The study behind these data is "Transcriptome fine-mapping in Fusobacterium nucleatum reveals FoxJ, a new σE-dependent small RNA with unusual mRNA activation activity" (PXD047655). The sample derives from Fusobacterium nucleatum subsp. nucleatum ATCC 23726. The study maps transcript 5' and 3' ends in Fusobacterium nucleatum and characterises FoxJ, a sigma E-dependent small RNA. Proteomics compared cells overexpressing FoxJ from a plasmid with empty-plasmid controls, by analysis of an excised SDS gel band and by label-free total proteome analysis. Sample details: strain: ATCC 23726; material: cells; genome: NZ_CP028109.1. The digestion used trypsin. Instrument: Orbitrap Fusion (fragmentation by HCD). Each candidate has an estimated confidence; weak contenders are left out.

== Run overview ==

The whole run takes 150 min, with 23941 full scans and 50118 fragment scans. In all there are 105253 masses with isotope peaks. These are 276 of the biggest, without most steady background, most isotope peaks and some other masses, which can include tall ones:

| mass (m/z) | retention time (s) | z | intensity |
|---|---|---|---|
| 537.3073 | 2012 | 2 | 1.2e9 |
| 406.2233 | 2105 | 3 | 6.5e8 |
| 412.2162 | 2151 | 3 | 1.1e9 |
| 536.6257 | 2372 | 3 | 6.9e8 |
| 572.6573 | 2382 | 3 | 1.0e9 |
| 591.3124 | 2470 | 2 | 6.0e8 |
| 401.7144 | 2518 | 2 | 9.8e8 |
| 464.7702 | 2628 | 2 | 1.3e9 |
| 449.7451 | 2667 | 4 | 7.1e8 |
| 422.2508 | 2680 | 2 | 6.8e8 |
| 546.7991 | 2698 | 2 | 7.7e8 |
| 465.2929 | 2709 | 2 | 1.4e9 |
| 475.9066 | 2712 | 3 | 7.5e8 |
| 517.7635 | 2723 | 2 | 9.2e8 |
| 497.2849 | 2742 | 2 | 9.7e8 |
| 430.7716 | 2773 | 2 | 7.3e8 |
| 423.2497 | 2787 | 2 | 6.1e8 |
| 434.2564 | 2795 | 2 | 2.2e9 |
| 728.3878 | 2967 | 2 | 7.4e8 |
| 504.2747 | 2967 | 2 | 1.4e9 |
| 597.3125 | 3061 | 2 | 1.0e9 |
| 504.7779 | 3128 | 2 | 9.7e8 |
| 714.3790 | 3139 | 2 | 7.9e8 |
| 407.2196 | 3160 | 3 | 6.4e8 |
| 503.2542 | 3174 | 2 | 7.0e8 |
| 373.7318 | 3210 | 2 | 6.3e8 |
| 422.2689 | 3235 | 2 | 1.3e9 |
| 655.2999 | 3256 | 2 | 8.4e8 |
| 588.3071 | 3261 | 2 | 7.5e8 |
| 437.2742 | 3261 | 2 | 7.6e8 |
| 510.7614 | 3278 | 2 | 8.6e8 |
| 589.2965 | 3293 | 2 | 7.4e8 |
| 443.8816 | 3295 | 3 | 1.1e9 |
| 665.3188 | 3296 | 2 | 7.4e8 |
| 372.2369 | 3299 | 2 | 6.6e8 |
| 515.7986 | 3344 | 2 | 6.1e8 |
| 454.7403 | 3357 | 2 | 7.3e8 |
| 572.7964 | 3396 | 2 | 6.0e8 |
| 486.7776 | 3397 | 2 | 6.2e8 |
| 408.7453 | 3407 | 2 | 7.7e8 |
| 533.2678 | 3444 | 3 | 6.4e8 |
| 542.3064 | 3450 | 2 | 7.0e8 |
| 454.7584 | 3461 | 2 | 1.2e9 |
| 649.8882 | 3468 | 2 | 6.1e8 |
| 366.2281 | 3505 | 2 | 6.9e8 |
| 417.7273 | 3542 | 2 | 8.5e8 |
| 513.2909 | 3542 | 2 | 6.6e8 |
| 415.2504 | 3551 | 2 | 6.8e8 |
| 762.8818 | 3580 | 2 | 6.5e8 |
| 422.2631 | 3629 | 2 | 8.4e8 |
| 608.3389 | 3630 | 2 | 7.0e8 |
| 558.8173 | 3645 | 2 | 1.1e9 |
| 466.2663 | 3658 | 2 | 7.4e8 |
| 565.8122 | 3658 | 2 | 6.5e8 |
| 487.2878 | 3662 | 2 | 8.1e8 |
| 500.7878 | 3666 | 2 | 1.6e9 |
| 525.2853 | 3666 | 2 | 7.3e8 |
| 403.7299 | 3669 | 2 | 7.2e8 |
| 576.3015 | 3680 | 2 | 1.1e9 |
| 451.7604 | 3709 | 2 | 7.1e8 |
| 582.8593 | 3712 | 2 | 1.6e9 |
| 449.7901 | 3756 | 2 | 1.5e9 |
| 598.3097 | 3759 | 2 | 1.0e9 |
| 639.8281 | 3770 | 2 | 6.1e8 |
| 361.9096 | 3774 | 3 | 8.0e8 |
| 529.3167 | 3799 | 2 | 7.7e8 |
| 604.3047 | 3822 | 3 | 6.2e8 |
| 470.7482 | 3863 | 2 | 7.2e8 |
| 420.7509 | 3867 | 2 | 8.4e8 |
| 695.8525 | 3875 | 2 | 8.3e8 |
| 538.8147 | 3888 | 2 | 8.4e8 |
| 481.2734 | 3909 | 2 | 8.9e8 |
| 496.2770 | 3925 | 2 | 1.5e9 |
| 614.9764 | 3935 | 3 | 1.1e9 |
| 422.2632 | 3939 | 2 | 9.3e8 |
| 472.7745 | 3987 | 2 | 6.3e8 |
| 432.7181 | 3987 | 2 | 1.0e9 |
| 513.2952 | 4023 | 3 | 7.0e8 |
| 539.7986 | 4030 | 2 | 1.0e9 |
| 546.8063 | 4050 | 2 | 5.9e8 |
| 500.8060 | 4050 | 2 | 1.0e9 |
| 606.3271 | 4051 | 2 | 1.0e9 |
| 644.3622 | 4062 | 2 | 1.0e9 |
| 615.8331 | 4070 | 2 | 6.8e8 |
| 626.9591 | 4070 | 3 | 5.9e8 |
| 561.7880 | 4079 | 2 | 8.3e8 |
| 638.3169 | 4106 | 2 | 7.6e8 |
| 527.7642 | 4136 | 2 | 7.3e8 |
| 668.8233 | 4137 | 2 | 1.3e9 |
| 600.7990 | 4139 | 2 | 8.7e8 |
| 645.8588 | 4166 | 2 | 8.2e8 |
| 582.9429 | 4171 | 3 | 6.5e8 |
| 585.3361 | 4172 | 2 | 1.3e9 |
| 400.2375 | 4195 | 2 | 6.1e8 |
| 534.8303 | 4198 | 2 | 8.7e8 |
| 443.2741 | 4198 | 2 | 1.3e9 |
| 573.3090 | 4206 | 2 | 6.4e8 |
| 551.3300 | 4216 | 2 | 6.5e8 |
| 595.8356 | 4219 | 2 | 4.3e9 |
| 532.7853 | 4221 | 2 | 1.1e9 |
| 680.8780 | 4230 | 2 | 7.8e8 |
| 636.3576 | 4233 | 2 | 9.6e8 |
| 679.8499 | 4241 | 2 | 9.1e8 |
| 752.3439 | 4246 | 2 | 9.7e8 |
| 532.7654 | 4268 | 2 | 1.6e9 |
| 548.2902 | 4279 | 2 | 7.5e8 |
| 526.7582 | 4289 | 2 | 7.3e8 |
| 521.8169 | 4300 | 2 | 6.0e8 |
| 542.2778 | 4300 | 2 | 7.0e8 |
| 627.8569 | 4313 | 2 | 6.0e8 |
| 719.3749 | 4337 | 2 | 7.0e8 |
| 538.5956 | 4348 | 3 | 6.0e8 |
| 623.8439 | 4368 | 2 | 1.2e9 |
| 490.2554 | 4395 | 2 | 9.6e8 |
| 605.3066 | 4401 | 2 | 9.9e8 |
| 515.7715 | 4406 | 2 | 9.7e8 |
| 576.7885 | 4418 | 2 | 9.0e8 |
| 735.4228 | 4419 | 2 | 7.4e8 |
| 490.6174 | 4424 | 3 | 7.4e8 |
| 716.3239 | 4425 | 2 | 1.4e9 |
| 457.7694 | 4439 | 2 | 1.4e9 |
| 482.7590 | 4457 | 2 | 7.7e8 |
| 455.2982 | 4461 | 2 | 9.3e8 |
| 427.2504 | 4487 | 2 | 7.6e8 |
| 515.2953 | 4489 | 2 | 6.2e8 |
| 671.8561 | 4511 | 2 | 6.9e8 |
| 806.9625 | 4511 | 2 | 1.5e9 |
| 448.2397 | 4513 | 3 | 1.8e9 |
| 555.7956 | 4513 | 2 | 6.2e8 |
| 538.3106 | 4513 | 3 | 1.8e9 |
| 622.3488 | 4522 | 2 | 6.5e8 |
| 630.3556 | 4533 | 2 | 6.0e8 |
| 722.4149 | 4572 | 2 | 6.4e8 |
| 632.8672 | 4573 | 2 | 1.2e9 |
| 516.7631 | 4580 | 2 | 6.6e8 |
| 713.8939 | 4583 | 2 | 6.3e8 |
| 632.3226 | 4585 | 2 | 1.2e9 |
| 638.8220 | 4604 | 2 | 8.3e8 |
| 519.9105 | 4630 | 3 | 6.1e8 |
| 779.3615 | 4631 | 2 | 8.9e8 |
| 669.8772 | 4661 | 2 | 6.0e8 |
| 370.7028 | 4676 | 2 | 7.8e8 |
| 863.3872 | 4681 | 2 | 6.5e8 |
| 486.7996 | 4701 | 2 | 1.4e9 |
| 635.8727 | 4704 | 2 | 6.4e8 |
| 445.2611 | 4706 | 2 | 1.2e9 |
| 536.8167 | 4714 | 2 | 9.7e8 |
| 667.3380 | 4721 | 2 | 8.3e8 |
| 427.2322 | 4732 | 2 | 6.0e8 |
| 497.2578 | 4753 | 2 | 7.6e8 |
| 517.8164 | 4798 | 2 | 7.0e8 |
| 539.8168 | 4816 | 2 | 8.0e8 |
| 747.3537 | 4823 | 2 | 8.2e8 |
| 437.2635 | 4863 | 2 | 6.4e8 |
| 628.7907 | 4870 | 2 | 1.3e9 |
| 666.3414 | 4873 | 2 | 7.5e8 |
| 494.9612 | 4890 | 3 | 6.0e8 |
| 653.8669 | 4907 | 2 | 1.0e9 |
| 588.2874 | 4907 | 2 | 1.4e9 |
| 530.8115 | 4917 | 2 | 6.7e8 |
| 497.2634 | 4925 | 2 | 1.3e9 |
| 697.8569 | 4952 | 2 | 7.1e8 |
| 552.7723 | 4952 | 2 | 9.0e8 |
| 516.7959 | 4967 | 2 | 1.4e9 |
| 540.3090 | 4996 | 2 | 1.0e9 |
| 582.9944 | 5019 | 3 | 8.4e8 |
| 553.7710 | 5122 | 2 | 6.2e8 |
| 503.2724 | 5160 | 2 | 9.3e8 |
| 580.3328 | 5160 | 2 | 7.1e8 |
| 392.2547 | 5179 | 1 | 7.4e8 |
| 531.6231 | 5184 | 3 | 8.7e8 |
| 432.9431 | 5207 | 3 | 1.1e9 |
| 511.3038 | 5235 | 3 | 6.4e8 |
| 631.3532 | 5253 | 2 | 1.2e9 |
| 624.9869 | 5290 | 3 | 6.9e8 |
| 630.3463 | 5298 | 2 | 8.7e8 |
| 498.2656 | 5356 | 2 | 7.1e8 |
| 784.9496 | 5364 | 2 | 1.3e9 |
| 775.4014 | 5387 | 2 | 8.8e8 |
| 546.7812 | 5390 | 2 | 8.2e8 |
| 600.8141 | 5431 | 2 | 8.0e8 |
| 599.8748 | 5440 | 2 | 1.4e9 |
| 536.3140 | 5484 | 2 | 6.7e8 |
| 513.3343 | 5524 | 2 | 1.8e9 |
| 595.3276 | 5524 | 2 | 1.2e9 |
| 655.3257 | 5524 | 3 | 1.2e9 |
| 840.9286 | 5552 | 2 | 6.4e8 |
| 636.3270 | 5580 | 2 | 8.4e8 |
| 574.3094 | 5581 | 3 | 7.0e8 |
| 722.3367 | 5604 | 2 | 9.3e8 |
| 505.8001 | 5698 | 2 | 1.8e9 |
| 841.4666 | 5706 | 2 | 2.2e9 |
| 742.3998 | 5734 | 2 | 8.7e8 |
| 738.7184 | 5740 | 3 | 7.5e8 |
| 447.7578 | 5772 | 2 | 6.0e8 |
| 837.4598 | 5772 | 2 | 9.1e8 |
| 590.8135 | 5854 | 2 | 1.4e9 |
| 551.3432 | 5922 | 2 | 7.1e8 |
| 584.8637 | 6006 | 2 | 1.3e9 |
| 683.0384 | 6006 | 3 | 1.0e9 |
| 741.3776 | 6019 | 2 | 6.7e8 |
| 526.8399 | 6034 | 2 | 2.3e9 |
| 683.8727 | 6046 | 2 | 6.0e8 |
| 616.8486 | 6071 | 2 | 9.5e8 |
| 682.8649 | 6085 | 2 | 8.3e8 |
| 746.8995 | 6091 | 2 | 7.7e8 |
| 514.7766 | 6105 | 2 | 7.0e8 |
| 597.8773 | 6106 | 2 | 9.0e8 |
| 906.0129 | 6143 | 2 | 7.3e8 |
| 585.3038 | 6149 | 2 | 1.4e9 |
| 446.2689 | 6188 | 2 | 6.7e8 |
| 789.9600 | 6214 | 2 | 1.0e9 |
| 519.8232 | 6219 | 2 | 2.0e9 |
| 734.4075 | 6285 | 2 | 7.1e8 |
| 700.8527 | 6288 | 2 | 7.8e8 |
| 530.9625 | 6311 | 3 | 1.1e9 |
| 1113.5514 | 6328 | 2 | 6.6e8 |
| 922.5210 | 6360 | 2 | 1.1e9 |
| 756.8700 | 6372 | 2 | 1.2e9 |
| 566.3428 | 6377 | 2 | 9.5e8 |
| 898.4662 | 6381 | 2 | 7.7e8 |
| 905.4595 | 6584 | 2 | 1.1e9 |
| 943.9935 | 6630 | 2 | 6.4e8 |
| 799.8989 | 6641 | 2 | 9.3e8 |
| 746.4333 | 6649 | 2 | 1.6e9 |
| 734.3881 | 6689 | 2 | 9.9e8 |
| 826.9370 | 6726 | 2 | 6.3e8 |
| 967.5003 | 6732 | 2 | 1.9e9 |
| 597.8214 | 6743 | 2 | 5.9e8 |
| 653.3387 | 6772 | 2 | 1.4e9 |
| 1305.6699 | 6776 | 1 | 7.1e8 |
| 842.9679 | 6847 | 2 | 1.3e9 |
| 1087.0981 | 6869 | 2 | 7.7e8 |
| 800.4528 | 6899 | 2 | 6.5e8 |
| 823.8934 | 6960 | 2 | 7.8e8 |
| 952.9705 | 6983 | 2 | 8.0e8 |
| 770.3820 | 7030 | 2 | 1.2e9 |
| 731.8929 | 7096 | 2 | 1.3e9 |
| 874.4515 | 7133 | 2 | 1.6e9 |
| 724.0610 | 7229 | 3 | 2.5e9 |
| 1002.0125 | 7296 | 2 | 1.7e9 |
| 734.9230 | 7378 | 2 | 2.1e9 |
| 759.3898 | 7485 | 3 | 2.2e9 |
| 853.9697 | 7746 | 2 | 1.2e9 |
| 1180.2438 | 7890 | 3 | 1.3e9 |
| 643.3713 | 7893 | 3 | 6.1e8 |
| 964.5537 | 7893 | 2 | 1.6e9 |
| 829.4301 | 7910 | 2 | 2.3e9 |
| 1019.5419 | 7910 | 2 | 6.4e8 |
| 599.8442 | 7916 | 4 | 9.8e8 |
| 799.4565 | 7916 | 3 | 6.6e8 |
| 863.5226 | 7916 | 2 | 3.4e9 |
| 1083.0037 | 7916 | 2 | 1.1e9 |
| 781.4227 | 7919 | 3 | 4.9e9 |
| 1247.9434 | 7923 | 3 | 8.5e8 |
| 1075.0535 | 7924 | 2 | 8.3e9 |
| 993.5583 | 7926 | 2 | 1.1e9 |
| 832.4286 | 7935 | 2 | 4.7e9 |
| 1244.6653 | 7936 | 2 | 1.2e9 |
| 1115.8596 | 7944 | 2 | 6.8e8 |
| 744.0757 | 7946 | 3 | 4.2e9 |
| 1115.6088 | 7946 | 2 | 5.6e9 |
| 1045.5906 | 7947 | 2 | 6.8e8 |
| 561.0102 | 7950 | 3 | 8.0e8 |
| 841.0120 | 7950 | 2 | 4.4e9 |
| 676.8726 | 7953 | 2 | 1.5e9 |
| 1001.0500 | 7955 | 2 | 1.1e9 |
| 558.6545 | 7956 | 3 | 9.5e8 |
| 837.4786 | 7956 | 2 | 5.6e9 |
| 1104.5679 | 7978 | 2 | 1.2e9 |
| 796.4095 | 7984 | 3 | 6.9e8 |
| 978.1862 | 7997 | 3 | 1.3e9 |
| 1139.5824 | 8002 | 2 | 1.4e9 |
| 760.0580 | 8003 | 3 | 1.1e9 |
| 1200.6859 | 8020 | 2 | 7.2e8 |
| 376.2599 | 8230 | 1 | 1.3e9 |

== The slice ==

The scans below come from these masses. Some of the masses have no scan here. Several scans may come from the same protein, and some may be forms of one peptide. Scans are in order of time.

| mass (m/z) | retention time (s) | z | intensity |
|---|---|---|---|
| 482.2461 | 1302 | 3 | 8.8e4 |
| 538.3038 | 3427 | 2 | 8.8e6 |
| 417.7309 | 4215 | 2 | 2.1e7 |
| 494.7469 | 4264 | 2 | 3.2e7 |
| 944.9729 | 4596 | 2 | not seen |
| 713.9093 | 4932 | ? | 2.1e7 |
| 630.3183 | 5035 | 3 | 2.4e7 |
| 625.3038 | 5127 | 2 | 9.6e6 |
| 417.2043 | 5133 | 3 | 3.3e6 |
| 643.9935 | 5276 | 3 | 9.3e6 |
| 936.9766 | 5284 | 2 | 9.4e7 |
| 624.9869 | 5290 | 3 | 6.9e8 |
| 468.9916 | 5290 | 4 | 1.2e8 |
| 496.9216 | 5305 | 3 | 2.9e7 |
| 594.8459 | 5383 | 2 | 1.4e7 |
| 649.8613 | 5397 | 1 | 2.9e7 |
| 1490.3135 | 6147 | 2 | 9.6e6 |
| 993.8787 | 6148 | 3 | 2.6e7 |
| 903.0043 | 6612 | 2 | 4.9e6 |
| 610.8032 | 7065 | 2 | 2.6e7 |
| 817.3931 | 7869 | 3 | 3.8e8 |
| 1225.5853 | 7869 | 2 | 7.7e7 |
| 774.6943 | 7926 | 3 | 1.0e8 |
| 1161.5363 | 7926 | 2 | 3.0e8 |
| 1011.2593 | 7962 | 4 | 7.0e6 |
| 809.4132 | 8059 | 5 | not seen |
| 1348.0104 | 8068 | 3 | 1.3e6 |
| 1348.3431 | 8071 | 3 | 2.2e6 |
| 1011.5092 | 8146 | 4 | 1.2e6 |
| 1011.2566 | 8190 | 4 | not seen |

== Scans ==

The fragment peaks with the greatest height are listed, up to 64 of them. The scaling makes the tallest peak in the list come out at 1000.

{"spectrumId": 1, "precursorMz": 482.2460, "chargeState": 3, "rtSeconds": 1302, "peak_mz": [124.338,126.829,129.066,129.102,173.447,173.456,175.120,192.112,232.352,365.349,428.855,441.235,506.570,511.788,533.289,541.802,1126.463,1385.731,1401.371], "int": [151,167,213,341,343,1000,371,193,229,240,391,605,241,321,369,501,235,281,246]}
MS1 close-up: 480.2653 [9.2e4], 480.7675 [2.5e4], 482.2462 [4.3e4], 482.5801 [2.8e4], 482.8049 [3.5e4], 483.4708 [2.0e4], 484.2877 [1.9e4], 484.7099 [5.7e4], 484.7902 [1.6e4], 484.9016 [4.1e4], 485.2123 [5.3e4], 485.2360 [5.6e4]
Assignments: no assignments
Match: not identified

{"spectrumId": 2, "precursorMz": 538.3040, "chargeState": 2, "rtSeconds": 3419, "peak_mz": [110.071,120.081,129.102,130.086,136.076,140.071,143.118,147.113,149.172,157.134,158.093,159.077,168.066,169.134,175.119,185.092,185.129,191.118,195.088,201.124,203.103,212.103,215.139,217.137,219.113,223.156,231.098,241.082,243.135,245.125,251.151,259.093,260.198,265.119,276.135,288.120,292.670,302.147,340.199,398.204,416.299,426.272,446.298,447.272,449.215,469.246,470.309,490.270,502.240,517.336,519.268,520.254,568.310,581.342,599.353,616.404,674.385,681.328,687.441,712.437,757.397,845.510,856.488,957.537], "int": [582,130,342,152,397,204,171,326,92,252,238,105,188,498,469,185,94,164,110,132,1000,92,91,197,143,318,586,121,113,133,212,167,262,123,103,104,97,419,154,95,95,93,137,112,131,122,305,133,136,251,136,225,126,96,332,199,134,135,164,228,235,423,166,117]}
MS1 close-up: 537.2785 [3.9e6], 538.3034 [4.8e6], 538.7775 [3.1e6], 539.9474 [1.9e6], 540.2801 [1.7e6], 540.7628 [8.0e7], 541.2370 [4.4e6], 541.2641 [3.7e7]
Assignments:
* 129.102 = y(1)-H2O
* 130.086 = y(1)-NH3
* 147.113 = y(1)
* 203.103 = a(2)
* 231.098 = b(2)
* 260.198 = y(2)
* 288.120 = b(3)
* 446.298 = y(4)
* 517.336 = y(5)
* 616.404 = y(6)
* 687.441 = y(7)
* 845.510 = y(9)
Match: TEGTAVASVIK
Confidence: 0.99

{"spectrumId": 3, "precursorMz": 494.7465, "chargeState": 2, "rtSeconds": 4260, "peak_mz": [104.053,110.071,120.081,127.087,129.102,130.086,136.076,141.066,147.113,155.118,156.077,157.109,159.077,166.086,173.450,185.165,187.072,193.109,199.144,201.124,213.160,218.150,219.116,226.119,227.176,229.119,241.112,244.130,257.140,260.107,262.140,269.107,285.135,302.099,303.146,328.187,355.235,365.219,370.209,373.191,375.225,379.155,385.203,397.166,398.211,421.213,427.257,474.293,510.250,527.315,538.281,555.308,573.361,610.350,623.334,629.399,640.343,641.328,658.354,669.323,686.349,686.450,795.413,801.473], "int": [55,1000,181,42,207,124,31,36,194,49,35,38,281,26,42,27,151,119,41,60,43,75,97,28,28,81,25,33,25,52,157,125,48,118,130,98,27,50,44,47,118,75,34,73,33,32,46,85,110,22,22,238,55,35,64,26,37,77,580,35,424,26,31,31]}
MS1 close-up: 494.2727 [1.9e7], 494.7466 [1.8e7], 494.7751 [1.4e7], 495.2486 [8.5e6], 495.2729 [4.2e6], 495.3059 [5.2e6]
Assignments:
* 104.053 = M immonium
* 110.071 = H immonium
* 120.081 = F immonium
* 166.086 = y(1)
* 285.135 = y(2)-H2O
* 303.146 = y(2)
* 385.203 = b(3)
* 527.315 = a(5)
* 538.281 = b(5)-NH3
* 555.308 = b(5)
* 658.354 = a(6)
* 669.323 = b(6)-NH3
* 686.349 = b(6)
Match: RPMIGMHF
Confidence: 0.90

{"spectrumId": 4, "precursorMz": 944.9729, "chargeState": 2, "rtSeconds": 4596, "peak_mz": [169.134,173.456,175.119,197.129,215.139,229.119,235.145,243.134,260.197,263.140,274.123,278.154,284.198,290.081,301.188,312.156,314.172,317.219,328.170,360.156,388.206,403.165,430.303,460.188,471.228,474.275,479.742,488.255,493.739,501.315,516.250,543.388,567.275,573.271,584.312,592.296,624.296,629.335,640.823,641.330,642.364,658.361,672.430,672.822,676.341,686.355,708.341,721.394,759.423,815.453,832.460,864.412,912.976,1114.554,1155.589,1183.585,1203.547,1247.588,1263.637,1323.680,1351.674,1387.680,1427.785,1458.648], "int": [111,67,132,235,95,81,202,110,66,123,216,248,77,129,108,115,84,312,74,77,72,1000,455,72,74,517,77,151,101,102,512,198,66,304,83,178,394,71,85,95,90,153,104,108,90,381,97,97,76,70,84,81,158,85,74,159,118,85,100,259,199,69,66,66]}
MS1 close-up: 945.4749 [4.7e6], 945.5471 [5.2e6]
Assignments:
* 278.154 = y(2)
* 474.275 = y(4)
* 493.739 = b(8)²⁺
* 567.275 = b(9)²⁺
* 624.296 = b(10)²⁺
* 642.364 = y(6)
* 672.822 = b(11)²⁺
* 708.341 = b(12)²⁺
* 912.976 = precursor-CH4SO²⁺
* 1183.585 = b(10)-CH4SO
* 1247.588 = b(10)
* 1351.674 = b(12)-CH4SO
Match: RPMIGM(+15.99)HFFNPAPVMK
Confidence: 0.70
Close rivals: RPM(+15.99)IGMHFFNPAPVMK (0.20)
Too few site-determining ions to place the modification firmly.

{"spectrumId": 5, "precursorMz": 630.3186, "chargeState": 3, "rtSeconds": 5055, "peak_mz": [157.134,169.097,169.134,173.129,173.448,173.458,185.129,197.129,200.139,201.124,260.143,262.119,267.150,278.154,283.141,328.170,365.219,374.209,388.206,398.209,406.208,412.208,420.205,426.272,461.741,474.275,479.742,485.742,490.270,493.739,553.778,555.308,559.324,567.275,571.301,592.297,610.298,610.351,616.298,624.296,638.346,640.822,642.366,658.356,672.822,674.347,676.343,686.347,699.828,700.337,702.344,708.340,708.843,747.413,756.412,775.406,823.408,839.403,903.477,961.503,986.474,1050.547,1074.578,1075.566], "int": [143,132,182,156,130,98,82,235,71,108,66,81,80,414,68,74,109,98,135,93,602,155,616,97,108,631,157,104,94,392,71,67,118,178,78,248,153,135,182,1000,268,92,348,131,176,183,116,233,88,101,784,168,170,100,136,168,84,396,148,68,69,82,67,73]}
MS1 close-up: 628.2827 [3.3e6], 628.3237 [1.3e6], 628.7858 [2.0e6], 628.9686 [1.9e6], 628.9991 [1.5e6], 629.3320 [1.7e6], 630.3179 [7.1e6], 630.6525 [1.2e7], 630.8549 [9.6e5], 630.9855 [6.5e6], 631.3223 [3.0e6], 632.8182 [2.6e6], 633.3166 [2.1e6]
Assignments:
* 169.097 = internal PA
* 169.134 = internal PV-CO
* 197.129 = internal PV
* 260.143 = y(2)-H2O
* 262.119 = internal FN
* 278.154 = y(2)
* 283.141 = internal NPA
* 328.170 = internal PVM
* 365.219 = internal PAPV
* 420.205 = b(7)²⁺
* 474.275 = y(4)
* 493.739 = b(8)²⁺
* 567.275 = b(9)²⁺
* 571.301 = b(5)
* 624.296 = b(10)²⁺
* 638.346 = b(6)-CH4SO
* 642.366 = y(6)
* 672.822 = b(11)²⁺
* 674.347 = a(6)
* 699.828 = b(12)-NH3²⁺
* 700.337 = b(12)-NH3²⁺+i
* 702.344 = b(6)
* 708.340 = b(12)²⁺
* 708.843 = b(12)²⁺+i
* 756.412 = y(7)
* 775.406 = b(7)-CH4SO
* 839.403 = b(7)
* 903.477 = y(8)
* 986.474 = b(8)
* 1050.547 = y(9)
Match: RPM(+15.99)IGMHFFNPAPVMK
Confidence: 0.65
Close rivals: RPMIGM(+15.99)HFFNPAPVMK (0.35)
Too few site-determining ions to place the modification firmly.

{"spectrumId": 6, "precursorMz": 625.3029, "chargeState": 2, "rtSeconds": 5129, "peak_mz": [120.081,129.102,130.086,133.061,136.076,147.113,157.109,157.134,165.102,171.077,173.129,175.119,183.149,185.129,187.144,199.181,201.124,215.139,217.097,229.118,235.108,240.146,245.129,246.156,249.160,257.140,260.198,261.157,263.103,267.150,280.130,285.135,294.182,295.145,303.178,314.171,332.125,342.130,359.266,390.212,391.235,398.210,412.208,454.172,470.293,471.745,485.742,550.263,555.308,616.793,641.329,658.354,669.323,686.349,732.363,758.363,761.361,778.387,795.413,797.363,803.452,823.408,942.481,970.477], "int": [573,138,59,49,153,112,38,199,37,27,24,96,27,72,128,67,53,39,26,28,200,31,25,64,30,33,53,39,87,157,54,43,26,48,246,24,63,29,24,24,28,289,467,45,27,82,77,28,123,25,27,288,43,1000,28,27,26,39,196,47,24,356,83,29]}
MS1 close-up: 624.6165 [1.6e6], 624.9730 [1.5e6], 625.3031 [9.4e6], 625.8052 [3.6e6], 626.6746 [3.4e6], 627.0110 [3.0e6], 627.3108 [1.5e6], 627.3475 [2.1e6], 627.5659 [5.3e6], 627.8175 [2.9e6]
Assignments:
* 120.081 = F immonium
* 133.061 = y(1)
* 257.140 = internal HF-CO
* 263.103 = y(2)-NH3
* 267.150 = internal FF-CO
* 280.130 = y(2)
* 285.135 = internal HF
* 295.145 = internal FF
* 412.208 = b(7)²⁺
* 485.742 = b(8)²⁺
* 555.308 = b(5)
* 616.793 = precursor-NH3²⁺
* 658.354 = a(6)
* 669.323 = b(6)-NH3
* 686.349 = b(6)
* 795.413 = a(7)
* 823.408 = b(7)
* 942.481 = a(8)
* 970.477 = b(8)
Match: RPMIGMHFFN
Confidence: 0.98

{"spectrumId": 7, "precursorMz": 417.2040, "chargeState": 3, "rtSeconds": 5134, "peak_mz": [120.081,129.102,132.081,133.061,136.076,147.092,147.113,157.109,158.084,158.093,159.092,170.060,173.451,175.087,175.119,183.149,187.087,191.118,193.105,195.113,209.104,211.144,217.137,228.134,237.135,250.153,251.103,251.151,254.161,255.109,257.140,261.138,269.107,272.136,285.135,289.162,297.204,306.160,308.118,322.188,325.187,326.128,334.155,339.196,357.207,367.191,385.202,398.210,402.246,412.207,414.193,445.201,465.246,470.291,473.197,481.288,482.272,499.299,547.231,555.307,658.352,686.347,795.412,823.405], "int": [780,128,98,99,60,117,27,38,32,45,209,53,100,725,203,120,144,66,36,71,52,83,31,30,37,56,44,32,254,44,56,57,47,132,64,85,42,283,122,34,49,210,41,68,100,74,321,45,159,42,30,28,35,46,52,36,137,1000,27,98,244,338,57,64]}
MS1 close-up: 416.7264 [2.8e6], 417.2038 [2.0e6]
Same neutral mass as scan 6, at another charge and at about the same time. Shared peaks include scan 6's b(5), b(6), b(7), b(7)²⁺ and y(1).
Assignments:
* 120.081 = F immonium
* 133.061 = y(1)
* 193.105 = b(3)²⁺
* 237.135 = b(2)-NH3
* 254.161 = b(2)
* 326.128 = internal GMH
* 357.207 = a(3)
* 367.191 = b(3)-H2O
* 385.202 = b(3)
* 412.207 = b(7)²⁺
* 473.197 = internal GMHF
* 547.231 = y(4)-NH3
* 555.307 = b(5)
* 658.352 = a(6)
* 686.347 = b(6)
* 795.412 = a(7)
* 823.405 = b(7)
Match: RPMIGMHFFN
Confidence: 0.99

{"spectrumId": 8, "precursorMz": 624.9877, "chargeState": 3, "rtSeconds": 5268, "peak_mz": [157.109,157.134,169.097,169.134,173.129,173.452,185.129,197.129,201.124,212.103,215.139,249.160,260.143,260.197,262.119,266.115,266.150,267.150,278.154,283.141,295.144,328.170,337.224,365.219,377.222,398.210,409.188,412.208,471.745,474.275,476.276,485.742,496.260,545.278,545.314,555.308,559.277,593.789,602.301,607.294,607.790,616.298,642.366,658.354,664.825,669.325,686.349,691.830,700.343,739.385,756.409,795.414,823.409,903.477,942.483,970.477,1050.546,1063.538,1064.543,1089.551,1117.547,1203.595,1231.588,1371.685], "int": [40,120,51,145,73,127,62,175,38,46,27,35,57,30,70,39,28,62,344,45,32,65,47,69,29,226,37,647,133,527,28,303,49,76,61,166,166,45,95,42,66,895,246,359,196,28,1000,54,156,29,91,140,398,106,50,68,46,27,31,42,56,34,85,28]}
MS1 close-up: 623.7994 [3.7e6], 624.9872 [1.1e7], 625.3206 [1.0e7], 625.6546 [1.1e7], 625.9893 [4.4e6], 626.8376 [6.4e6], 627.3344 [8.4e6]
Compared with scan 6, the neutral mass is about 623.35 Da heavier. The peaks in common include scan 6's b(5), b(6), b(7), b(7)²⁺, b(8) and b(8)²⁺. Moved by the same mass: that scan's y(1) to 756.409 (y(7) here), y(2) to 903.477 (y(8) here).
Assignments:
* 169.097 = internal PA
* 169.134 = internal PV-CO
* 197.129 = internal PV
* 212.103 = internal NP
* 260.143 = y(2)-H2O
* 262.119 = internal FN
* 266.150 = internal PAP
* 267.150 = internal FF-CO
* 278.154 = y(2)
* 283.141 = internal NPA
* 295.144 = internal FF
* 328.170 = internal PVM
* 365.219 = internal PAPV
* 377.222 = y(3)
* 409.188 = internal FFN
* 412.208 = b(7)²⁺
* 474.275 = y(4)
* 485.742 = b(8)²⁺
* 496.260 = internal PAPVM
* 545.314 = y(5)
* 555.308 = b(5)
* 559.277 = b(9)²⁺
* 607.294 = b(10)-H2O²⁺
* 607.790 = b(10)-NH3²⁺
* 616.298 = b(10)²⁺
* 642.366 = y(6)
* 658.354 = a(6)
* 664.825 = b(11)²⁺
* 669.325 = b(6)-NH3
* 686.349 = b(6)
* 691.830 = b(12)-NH3²⁺
* 700.343 = b(12)²⁺
* 739.385 = y(7)-NH3
* 756.409 = y(7)
* 795.414 = a(7)
* 823.409 = b(7)
* 903.477 = y(8)
* 942.483 = a(8)
* 970.477 = b(8)
* 1050.546 = y(9)
* 1089.551 = a(9)
* 1117.547 = b(9)
* 1203.595 = a(10)
* 1231.588 = b(10)
Match: RPMIGMHFFNPAPVMK
Confidence: 0.99

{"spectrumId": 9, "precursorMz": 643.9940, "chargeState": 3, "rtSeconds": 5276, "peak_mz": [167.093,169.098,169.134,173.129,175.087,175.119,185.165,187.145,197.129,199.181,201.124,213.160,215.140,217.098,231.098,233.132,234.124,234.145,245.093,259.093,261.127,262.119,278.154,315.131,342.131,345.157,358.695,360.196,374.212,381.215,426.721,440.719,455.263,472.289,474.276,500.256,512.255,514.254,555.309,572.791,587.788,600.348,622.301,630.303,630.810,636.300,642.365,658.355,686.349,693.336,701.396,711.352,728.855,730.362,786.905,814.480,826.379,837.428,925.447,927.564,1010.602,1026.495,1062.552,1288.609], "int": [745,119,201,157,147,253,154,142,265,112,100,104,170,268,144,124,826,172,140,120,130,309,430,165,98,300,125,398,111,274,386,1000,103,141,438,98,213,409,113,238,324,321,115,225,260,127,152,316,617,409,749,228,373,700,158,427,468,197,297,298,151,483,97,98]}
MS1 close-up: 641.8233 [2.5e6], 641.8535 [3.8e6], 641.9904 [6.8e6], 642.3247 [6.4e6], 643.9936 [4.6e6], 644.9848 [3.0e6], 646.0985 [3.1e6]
Compared with scan 8, this peptide measures about 57.02 Da heavier. The peaks in common include that scan's b(5), b(6), y(2), y(4) and y(6). Shifted by that mass, divided by the ion's charge: that scan's b(7)²⁺ to 440.719, b(8)²⁺ to 514.254, b(9)²⁺ to 587.788, b(10) to 1288.609, b(11)²⁺ to 693.336.
Assignments:
* 261.127 = y(2)-NH3
* 278.154 = y(2)
* 360.196 = y(3)-NH3
* 440.719 = b(7)²⁺
* 474.276 = y(4)
* 514.254 = b(8)²⁺
* 555.309 = b(5)
* 587.788 = b(9)²⁺
* 636.300 = b(10)-NH3²⁺
* 642.365 = y(6)
* 658.355 = a(6)
* 686.349 = b(6)
* 693.336 = b(11)²⁺
* 728.855 = b(12)²⁺
* 1288.609 = b(10)
Match: RPMIGMH(+57.02)FFNPAPVMK
Confidence: 0.90

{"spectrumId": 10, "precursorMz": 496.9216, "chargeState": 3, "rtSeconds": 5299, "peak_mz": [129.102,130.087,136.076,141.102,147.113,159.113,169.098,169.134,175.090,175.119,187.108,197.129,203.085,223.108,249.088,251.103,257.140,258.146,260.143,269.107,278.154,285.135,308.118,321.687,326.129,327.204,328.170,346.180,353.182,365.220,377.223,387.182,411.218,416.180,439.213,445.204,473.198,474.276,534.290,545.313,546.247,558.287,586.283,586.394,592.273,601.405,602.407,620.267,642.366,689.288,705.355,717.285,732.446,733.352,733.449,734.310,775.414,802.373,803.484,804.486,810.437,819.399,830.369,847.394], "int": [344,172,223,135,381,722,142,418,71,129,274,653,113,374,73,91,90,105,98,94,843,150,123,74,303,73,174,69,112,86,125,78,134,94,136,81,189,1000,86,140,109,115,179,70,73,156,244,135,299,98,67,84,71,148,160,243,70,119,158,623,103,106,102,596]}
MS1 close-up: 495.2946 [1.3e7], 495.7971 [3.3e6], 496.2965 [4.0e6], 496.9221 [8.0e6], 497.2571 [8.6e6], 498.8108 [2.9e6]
Against scan 8, this peptide measures about 384.20 Da lighter. The peaks in common include that scan's y(2), y(3), y(4), y(5) and y(6). Moved by the same mass: scan 8's b(7) to 439.213 (b(4) here), b(8) to 586.283 (b(5) here), b(9) to 733.352 (b(6) here), b(10) to 847.394 (b(7) here).
Assignments:
* 129.102 = y(1)-H2O
* 130.087 = y(1)-NH3
* 147.113 = y(1)
* 260.143 = y(2)-H2O
* 278.154 = y(2)
* 321.687 = y(6)²⁺
* 326.129 = internal GMH
* 328.170 = internal PVM
* 365.220 = internal PAPV
* 377.223 = y(3)
* 411.218 = a(4)
* 439.213 = b(4)
* 473.198 = internal GMHF
* 474.276 = y(4)
* 545.313 = y(5)
* 546.247 = internal HFFN
* 558.287 = a(5)
* 586.283 = b(5)
* 642.366 = y(6)
* 705.355 = a(6)
* 733.352 = b(6)
* 819.399 = a(7)
* 830.369 = b(7)-NH3
* 847.394 = b(7)
Match: IGMHFFNPAPVMK
Confidence: 0.99

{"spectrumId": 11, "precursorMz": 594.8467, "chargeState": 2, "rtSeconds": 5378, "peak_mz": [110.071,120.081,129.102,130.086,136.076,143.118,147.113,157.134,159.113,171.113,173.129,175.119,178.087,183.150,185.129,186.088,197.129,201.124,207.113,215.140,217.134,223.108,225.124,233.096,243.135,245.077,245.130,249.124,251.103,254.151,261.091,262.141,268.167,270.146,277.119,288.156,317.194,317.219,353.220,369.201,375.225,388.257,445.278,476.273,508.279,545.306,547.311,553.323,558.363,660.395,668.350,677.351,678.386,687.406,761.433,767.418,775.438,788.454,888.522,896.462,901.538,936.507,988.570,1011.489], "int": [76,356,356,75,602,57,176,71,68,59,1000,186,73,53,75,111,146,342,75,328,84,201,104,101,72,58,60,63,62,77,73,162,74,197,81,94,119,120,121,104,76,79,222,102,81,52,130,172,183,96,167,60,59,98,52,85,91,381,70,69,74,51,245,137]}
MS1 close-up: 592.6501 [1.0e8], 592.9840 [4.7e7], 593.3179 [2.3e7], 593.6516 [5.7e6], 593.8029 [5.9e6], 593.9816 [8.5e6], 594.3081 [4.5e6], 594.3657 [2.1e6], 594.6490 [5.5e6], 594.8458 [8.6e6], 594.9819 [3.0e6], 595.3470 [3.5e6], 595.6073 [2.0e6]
Assignments:
* 129.102 = y(1)-H2O
* 130.086 = y(1)-NH3
* 147.113 = y(1)
* 173.129 = a(2)
* 186.088 = internal GAG
* 201.124 = b(2)
* 270.146 = b(3)-H2O
* 288.156 = b(3)
* 317.219 = y(3)
* 388.257 = y(4)
* 445.278 = y(5)
* 558.363 = y(6)
* 687.406 = y(7)
* 788.454 = y(8)
* 901.538 = y(9)
* 988.570 = y(10)
Match: SLSITEIGAGLK
Confidence: 0.99

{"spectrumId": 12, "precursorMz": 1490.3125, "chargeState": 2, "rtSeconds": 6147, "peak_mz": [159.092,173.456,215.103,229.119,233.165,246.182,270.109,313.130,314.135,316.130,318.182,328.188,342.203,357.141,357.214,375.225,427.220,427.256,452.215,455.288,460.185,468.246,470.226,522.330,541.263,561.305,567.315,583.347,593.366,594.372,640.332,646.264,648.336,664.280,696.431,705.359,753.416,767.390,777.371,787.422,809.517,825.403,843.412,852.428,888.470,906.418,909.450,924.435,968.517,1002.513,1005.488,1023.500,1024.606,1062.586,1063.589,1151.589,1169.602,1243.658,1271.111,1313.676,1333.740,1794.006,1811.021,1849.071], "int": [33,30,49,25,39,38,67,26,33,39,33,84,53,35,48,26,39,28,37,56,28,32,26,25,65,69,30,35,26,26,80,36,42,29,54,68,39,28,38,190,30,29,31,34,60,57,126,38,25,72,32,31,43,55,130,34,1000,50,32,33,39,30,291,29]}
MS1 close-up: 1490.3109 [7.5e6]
Assignments:
* 215.103 = internal VD
* 229.119 = internal VE
* 314.135 = internal PTD
* 328.188 = internal DIV
* 342.203 = internal LVE
* 427.220 = internal PTDI
* 427.256 = internal EIIA
* 455.288 = internal LVEI
* 787.422 = y(7)
* 888.470 = y(8)
* 1002.513 = y(9)
* 1023.500 = b(9)-H2O
* 1151.589 = b(10)-H2O
* 1169.602 = b(10)
* 1243.658 = y(12)
* 1794.006 = y(17)-NH3
* 1811.021 = y(17)
Match: HFFNPAPVMKLVEIIAGLNTPTDIVDK
Confidence: 0.35

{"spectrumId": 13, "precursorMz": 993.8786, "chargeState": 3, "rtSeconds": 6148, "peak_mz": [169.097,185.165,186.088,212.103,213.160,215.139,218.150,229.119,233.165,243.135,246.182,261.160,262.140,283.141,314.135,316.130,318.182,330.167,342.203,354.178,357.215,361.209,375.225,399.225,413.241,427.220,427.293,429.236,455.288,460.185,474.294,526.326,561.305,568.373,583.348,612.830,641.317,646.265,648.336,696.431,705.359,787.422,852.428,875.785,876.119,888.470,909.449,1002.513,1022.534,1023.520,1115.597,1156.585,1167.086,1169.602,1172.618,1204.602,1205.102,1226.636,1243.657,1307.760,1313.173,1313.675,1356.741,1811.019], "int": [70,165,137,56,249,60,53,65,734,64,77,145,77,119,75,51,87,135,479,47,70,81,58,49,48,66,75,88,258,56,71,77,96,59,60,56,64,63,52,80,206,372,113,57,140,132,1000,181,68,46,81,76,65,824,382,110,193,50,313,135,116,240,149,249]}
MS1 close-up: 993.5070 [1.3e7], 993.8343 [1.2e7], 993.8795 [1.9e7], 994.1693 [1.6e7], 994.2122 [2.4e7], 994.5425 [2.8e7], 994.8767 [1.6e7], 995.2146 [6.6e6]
Assignments:
* 262.140 = y(2)
* 283.141 = internal NPA
* 314.135 = internal PTD
* 330.167 = internal TDI
* 342.203 = internal LVE
* 361.209 = y(3)
* 427.220 = internal PTDI
* 429.236 = internal TDIV
* 455.288 = internal LVEI
* 474.294 = y(4)
* 641.317 = internal PTDIVD
* 787.422 = y(7)
* 888.470 = y(8)
* 1002.513 = y(9)
* 1115.597 = y(10)
* 1169.602 = b(10)
* 1172.618 = y(11)
* 1226.636 = y(12)-NH3
* 1243.657 = y(12)
* 1356.741 = y(13)
* 1811.019 = y(17)
Match: HFFNPAPVMKLVEIIAGLNTPTDIVDK
Confidence: 0.90

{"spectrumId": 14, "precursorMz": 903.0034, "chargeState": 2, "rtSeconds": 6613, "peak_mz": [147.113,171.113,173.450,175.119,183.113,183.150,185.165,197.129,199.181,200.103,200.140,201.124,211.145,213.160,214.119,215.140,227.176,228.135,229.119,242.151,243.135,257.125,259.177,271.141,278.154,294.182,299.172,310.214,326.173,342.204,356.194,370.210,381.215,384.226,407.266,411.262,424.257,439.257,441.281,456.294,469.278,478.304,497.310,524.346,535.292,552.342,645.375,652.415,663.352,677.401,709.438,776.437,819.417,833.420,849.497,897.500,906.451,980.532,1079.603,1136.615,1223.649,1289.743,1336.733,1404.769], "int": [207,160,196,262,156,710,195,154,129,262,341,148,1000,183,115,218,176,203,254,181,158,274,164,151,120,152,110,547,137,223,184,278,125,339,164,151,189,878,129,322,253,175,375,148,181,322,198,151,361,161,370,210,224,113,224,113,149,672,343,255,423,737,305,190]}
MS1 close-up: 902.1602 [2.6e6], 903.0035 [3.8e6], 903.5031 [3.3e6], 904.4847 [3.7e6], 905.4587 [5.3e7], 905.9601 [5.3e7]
Assignments:
* 147.113 = y(1)
* 171.113 = b(2)
* 214.119 = internal GVG
* 242.151 = b(3)
* 257.125 = internal GAQ
* 278.154 = y(2)
* 299.172 = internal AQV
* 356.194 = internal GAQV
* 370.210 = b(4)
* 441.281 = a(5)
* 469.278 = b(5)
* 535.292 = y(5)
* 663.352 = y(7)
* 776.437 = y(8)
* 980.532 = y(10)
* 1079.603 = y(11)
* 1136.615 = y(12)
* 1223.649 = y(13)
* 1336.733 = y(14)
Match: LGAQVISGVGFLGAGSIMK
Confidence: 0.99

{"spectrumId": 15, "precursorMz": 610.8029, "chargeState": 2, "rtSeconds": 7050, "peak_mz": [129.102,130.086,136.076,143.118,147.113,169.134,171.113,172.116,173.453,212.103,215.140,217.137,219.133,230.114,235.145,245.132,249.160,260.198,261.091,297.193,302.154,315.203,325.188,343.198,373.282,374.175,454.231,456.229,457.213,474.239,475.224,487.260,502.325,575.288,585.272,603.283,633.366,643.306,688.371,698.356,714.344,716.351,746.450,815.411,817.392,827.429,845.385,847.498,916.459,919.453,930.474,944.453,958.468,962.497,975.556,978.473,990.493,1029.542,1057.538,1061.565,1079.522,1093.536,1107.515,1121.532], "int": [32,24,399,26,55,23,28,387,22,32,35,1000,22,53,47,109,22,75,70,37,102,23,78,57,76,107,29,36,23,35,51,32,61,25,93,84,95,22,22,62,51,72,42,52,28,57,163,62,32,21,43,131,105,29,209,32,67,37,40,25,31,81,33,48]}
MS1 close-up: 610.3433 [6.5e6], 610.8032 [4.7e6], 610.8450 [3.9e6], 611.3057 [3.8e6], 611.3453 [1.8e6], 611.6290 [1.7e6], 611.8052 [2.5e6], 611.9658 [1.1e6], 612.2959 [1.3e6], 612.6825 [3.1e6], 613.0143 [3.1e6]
Assignments: no assignments
Match: unidentified

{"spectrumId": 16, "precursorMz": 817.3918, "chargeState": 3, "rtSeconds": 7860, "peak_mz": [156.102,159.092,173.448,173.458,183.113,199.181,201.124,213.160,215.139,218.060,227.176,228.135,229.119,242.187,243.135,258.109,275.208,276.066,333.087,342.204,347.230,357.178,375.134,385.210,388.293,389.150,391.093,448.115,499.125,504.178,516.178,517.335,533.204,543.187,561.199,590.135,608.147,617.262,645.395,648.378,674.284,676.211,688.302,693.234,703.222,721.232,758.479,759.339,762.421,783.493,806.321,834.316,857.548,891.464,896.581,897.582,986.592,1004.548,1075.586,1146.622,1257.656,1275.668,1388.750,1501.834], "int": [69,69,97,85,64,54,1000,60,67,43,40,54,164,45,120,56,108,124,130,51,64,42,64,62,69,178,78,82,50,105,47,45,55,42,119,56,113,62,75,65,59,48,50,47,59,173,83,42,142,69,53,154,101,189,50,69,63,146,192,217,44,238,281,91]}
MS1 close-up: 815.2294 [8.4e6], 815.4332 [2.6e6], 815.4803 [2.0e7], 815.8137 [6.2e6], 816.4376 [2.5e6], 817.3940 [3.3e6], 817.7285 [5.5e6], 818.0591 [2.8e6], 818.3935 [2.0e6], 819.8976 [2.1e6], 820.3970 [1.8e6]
Assignments:
* 199.181 = internal LI-CO
* 201.124 = a(2)
* 215.139 = internal IE-CO
* 218.060 = internal C(+57.02)G
* 227.176 = internal LI
* 229.119 = b(2)
* 242.187 = internal IK
* 243.135 = internal IE
* 275.208 = y(2)
* 276.066 = internal DC(+57.02)
* 333.087 = internal C(+57.02)GD
* 342.204 = internal DLI
* 357.178 = internal IEN
* 375.134 = internal ENM
* 385.210 = internal IEAA
* 388.293 = y(3)
* 389.150 = b(3)
* 391.093 = internal DC(+57.02)D
* 448.115 = internal GDC(+57.02)D
* 504.178 = internal DC(+57.02)DL
* 517.335 = y(4)
* 533.204 = a(5)
* 543.187 = b(5)-H2O
* 561.199 = b(5)
* 648.378 = y(5)
* 693.234 = a(6)
* 703.222 = b(6)-H2O
* 721.232 = b(6)
* 762.421 = y(6)
* 891.464 = y(7)
* 1004.548 = y(8)
* 1075.586 = y(9)
* 1146.622 = y(10)
* 1257.656 = y(11)-H2O
* 1275.668 = y(11)
* 1388.750 = y(12)
* 1501.834 = y(13)
Match: DIC(+57.02)GDC(+57.02)DLIIEAAIENMEIKK
Confidence: 0.99

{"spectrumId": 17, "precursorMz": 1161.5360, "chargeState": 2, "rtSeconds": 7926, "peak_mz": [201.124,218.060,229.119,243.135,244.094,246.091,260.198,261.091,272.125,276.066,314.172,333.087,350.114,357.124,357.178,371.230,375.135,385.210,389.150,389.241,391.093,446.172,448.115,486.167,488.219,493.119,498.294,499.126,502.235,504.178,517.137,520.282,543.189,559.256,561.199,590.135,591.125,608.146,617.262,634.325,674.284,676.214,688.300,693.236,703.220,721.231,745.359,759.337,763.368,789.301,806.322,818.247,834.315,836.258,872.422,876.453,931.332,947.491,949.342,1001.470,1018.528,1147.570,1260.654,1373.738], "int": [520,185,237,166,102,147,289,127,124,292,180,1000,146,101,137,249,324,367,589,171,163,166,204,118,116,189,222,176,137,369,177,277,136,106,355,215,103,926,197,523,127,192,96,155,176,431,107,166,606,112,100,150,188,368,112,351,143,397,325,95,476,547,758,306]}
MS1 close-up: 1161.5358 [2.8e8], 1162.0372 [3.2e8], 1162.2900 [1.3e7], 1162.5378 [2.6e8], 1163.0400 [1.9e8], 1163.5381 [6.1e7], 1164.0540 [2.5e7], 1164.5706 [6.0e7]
Relative to scan 16, the neutral mass is about 128.10 Da lighter. The peaks in common include scan 16's b(2), b(3), b(5) and b(6). Shifted by that mass: that scan's y(3) to 260.198 (y(2) here), y(4) to 389.241 (y(3) here), y(5) to 520.282 (y(4) here), y(6) to 634.325 (y(5) here), y(7) to 763.368 (y(6) here).
Assignments:
* 201.124 = a(2)
* 218.060 = internal C(+57.02)G
* 229.119 = b(2)
* 243.135 = internal IE
* 244.094 = internal EN
* 246.091 = internal NM
* 260.198 = y(2)
* 261.091 = internal ME
* 272.125 = internal EAA
* 276.066 = internal DC(+57.02)
* 314.172 = internal IEA
* 333.087 = internal C(+57.02)GD
* 357.124 = internal ENM-H2O
* 357.178 = internal IEN
* 371.230 = y(3)-H2O
* 375.135 = internal ENM
* 385.210 = internal IEAA
* 389.150 = b(3)
* 389.241 = y(3)
* 391.093 = internal DC(+57.02)D
* 446.172 = b(4)
* 448.115 = internal GDC(+57.02)D
* 488.219 = internal IENM
* 493.119 = internal C(+57.02)GDC(+57.02)
* 502.235 = internal C(+57.02)DLI
* 504.178 = internal DC(+57.02)DL
* 520.282 = y(4)
* 543.189 = b(5)-H2O
* 561.199 = b(5)
* 634.325 = y(5)
* 693.236 = a(6)
* 703.220 = b(6)-H2O
* 721.231 = b(6)
* 745.359 = y(6)-H2O
* 763.368 = y(6)
* 818.247 = b(7)-H2O
* 836.258 = b(7)
* 876.453 = y(7)
* 931.332 = b(8)-H2O
* 947.491 = y(8)
* 949.342 = b(8)
* 1018.528 = y(9)
* 1147.570 = y(10)
* 1260.654 = y(11)
* 1373.738 = y(12)
Match: DIC(+57.02)GDC(+57.02)DLIIEAAIENMEIK
Confidence: 0.99

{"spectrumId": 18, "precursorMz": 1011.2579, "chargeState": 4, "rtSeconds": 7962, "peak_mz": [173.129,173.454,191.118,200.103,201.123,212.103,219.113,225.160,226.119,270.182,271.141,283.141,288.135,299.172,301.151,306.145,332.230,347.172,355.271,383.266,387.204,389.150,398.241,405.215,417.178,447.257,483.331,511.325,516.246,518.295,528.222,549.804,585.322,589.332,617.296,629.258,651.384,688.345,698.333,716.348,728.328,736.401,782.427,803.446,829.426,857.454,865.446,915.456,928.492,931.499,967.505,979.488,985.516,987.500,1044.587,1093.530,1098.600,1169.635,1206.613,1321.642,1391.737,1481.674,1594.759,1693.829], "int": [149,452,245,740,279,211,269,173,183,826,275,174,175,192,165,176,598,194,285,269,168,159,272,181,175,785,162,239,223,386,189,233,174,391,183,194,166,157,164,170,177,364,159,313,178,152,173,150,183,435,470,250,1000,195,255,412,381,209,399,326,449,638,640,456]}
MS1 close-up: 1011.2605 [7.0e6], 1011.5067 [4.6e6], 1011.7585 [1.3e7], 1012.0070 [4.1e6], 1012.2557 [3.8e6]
Assignments: no assignments
Match: no peptide assigned

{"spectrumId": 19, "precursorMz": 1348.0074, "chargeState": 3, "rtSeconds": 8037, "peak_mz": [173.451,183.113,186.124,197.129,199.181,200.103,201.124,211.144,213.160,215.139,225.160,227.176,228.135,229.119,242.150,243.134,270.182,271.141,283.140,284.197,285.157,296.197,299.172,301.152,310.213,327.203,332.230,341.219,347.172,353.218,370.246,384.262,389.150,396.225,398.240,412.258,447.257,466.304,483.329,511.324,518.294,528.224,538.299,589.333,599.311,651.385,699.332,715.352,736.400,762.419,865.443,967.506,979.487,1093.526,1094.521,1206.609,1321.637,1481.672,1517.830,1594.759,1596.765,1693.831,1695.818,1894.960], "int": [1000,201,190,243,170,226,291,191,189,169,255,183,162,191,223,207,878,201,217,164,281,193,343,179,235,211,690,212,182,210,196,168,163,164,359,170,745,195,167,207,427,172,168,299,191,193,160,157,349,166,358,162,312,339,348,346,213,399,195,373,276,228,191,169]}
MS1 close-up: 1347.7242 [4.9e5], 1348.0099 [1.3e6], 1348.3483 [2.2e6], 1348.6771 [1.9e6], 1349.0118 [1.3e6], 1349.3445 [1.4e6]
Assignments: no assignments
Match: none found

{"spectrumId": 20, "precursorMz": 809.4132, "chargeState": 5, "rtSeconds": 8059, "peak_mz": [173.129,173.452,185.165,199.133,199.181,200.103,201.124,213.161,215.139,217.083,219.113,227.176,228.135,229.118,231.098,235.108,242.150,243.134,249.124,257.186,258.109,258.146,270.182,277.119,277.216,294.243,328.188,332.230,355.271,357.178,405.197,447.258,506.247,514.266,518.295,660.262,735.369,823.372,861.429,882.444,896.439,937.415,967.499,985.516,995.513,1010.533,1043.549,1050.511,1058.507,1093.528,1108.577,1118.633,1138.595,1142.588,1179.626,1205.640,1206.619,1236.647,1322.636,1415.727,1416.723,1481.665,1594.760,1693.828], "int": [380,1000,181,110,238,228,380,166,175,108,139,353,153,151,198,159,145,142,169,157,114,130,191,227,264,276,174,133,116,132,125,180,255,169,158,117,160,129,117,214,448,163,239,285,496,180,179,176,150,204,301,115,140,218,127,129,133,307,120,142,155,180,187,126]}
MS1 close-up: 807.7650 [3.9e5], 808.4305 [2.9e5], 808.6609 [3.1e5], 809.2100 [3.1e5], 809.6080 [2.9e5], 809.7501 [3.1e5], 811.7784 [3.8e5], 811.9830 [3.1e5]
Assignments:
* 270.182 = b(3)
* 332.230 = y(3)
* 447.258 = y(4)
* 518.295 = y(5)
* 967.499 = b(12)-H2O
* 985.516 = b(12)
* 1093.528 = y(10)
* 1206.619 = y(11)
* 1481.665 = y(13)
* 1594.760 = y(14)
* 1693.828 = y(15)
Match: VGIIGAGTMGAGIAQAFAQTEGFTVVLC(+57.02)DINNEFAAN(+0.98)GKK picked at isotope +1
Confidence: 0.35

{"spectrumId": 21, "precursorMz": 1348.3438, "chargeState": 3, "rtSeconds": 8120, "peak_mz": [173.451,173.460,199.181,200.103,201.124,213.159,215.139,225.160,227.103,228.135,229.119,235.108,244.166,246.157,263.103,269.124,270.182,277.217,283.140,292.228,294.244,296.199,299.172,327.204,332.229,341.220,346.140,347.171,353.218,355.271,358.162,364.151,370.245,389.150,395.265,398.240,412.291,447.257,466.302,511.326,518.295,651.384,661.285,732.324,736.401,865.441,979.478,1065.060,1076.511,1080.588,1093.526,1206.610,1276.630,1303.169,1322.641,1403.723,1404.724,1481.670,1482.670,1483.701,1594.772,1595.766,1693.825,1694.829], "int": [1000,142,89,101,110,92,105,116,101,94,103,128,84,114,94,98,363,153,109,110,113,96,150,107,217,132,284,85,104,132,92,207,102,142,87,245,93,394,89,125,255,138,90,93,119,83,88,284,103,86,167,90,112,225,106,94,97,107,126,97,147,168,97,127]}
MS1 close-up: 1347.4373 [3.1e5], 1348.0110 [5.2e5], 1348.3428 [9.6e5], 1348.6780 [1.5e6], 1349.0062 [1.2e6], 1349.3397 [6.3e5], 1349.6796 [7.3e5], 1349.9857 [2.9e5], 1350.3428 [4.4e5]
Assignments:
* 270.182 = b(3)
* 299.172 = internal IGAG
* 332.229 = y(3)
* 341.220 = internal GIIG
* 347.171 = internal QAF
* 389.150 = internal LC(+57.02)D
* 447.257 = y(4)
* 511.326 = b(6)
* 518.295 = y(5)
* 651.384 = b(8)-H2O
* 732.324 = y(13)-H2O²⁺
* 736.401 = y(7)
* 865.441 = y(8)
* 979.478 = y(9)
* 1076.511 = y(10)-NH3
* 1080.588 = b(13)-H2O
* 1093.526 = y(10)
* 1206.610 = y(11)
* 1481.670 = y(13)
* 1482.670 = y(13)+i
* 1594.772 = y(14)
* 1595.766 = y(14)+i
* 1693.825 = y(15)
* 1694.829 = y(15)+i
Match: VGIIGAGTMGAGIAQAFAQTEGFTVVLC(+57.02)DINNEFAAN(+0.98)GKK picked at isotope +1
Confidence: 0.80

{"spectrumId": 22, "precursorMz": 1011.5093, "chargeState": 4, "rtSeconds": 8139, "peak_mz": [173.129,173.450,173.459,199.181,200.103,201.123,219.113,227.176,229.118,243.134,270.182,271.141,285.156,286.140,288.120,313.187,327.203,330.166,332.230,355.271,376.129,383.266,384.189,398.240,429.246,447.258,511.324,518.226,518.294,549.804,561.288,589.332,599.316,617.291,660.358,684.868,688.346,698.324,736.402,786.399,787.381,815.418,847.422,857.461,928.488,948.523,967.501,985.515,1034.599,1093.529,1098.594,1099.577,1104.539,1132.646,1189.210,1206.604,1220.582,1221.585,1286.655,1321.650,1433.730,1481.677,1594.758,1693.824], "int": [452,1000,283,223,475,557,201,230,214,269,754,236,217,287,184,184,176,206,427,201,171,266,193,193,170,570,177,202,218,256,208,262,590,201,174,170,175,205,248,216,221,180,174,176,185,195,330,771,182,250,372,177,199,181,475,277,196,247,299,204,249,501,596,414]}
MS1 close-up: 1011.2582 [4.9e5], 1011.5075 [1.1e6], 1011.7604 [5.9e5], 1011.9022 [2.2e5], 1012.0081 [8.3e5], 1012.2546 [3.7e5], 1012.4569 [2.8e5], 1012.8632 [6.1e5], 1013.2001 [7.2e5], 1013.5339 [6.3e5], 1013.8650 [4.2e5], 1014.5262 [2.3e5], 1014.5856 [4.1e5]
Assignments:
* 270.182 = b(3)
* 271.141 = internal AQA
* 288.120 = internal TEG
* 313.187 = internal IAQ
* 332.230 = y(3)
* 355.271 = a(4)
* 383.266 = b(4)
* 429.246 = y(4)-H2O
* 447.258 = y(4)
* 511.324 = b(6)
* 518.294 = y(5)
* 589.332 = y(6)
* 736.402 = y(7)
* 847.422 = y(15)²⁺
* 857.461 = b(10)
* 928.488 = b(11)
* 967.501 = b(12)-H2O
* 985.515 = b(12)
* 1093.529 = y(10)
* 1098.594 = b(13)
* 1206.604 = y(11)
* 1220.582 = y(36)³⁺
* 1321.650 = y(12)
* 1481.677 = y(13)
* 1594.758 = y(14)
* 1693.824 = y(15)
Match: VGIIGAGTMGAGIAQAFAQTEGFTVVLC(+57.02)DINNEFAAN(+0.98)GKK picked at isotope +1
Confidence: 0.90

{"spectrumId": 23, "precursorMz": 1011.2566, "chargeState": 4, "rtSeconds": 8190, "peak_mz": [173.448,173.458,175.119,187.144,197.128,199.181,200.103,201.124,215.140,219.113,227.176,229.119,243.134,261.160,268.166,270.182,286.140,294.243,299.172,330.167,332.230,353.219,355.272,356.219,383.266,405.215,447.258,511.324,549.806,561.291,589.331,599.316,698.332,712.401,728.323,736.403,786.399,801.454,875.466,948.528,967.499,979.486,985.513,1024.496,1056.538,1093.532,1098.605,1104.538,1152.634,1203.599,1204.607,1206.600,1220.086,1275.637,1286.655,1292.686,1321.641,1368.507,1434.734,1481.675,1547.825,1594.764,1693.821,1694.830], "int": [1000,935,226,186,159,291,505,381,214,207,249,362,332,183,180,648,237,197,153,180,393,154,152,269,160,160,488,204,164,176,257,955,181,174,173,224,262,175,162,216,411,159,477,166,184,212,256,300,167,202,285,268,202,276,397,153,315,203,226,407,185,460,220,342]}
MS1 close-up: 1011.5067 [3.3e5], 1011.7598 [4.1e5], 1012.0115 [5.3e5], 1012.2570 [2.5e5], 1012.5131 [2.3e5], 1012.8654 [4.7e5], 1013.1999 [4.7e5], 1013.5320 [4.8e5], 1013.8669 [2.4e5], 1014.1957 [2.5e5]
Assignments:
* 270.182 = b(3)
* 299.172 = internal IGAG
* 332.230 = y(3)
* 355.272 = a(4)
* 383.266 = b(4)
* 405.215 = internal GFTV
* 447.258 = y(4)
* 511.324 = b(6)
* 589.331 = y(6)
* 736.403 = y(7)
* 967.499 = b(12)-H2O
* 979.486 = y(9)
* 985.513 = b(12)
* 1093.532 = y(10)
* 1098.605 = b(13)
* 1206.600 = y(11)
* 1220.086 = y(22)-NH3²⁺
* 1321.641 = y(12)
* 1481.675 = y(13)
* 1594.764 = y(14)
* 1693.821 = y(15)
* 1694.830 = y(15)+i
Match: VGIIGAGTMGAGIAQAFAQTEGFTVVLC(+57.02)DINNEFAAN(+0.98)GKK
Confidence: 0.85

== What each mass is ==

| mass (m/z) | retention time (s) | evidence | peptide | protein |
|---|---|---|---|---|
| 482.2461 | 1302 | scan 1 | unknown | - |
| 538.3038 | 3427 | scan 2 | TEGTAVASVIK | Mg2+ transporter-C family protein (D5RAY4) |
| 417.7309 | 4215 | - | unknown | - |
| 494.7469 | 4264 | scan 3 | RPMIGMHF | hbd |
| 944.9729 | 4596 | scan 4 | RPMIGM(+15.99)HFFNPAPVMK (site uncertain) | hbd |
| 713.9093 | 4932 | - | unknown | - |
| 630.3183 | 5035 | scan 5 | RPM(+15.99)IGMHFFNPAPVMK (site uncertain) | hbd |
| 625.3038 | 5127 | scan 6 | RPMIGMHFFN | hbd |
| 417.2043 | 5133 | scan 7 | RPMIGMHFFN | hbd |
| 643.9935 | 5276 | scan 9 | RPMIGMH(+57.02)FFNPAPVMK | hbd |
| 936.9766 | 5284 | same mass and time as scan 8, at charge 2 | RPMIGMHFFNPAPVMK | hbd |
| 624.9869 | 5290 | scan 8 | RPMIGMHFFNPAPVMK | hbd |
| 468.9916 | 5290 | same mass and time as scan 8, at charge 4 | RPMIGMHFFNPAPVMK | hbd |
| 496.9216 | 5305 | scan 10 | IGMHFFNPAPVMK | hbd |
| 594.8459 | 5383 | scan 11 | SLSITEIGAGLK | hbd |
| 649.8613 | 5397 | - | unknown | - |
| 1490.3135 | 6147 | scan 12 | HFFNPAPVMKLVEIIAGLNTPTDIVDK (only a guess) | hbd, if the peptide is right |
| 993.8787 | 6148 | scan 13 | HFFNPAPVMKLVEIIAGLNTPTDIVDK | hbd |
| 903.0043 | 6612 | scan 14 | LGAQVISGVGFLGAGSIMK | Mg2+ transporter-C family protein (D5RAY4) |
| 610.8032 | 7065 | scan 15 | unknown | - |
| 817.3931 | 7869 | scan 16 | DIC(+57.02)GDC(+57.02)DLIIEAAIENMEIKK | hbd |
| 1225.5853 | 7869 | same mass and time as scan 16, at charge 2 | DIC(+57.02)GDC(+57.02)DLIIEAAIENMEIKK | hbd |
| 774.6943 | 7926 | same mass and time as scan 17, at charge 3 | DIC(+57.02)GDC(+57.02)DLIIEAAIENMEIK | hbd |
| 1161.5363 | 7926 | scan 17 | DIC(+57.02)GDC(+57.02)DLIIEAAIENMEIK | hbd |
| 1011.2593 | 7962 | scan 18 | unknown | - |
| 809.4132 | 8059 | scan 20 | VGIIGAGTMGAGIAQAFAQTEGFTVVLC(+57.02)DINNEFAAN(+0.98)GKK picked at isotope +1 (only a guess) | hbd, if the peptide is right |
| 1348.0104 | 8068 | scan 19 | unknown | - |
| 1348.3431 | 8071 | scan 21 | VGIIGAGTMGAGIAQAFAQTEGFTVVLC(+57.02)DINNEFAAN(+0.98)GKK picked at isotope +1 (uncertain) | hbd, if the peptide is right |
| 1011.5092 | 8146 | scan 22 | VGIIGAGTMGAGIAQAFAQTEGFTVVLC(+57.02)DINNEFAAN(+0.98)GKK picked at isotope +1 | hbd |
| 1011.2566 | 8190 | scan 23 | VGIIGAGTMGAGIAQAFAQTEGFTVVLC(+57.02)DINNEFAAN(+0.98)GKK | hbd |

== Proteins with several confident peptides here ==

- Scans 2 and 14: 2 peptides of Mg2+ transporter-C family protein (HMPREF0397_0369, D5RAY4). These scans cover residues 82-92 and 98-116 of its 250 residues.
- Scans 3, 4, 5, 6, 7, 8, 9, 10, 11, 13, 16, 17, 22 and 23: 9 peptides of 3-hydroxyacyl-CoA dehydrogenase, NAD binding domain protein (hbd, D5RAC0). These scans cover residues 3-42, 75-95 and 117-161 of its 279 residues. Scans 12, 20 and 21 may belong here too.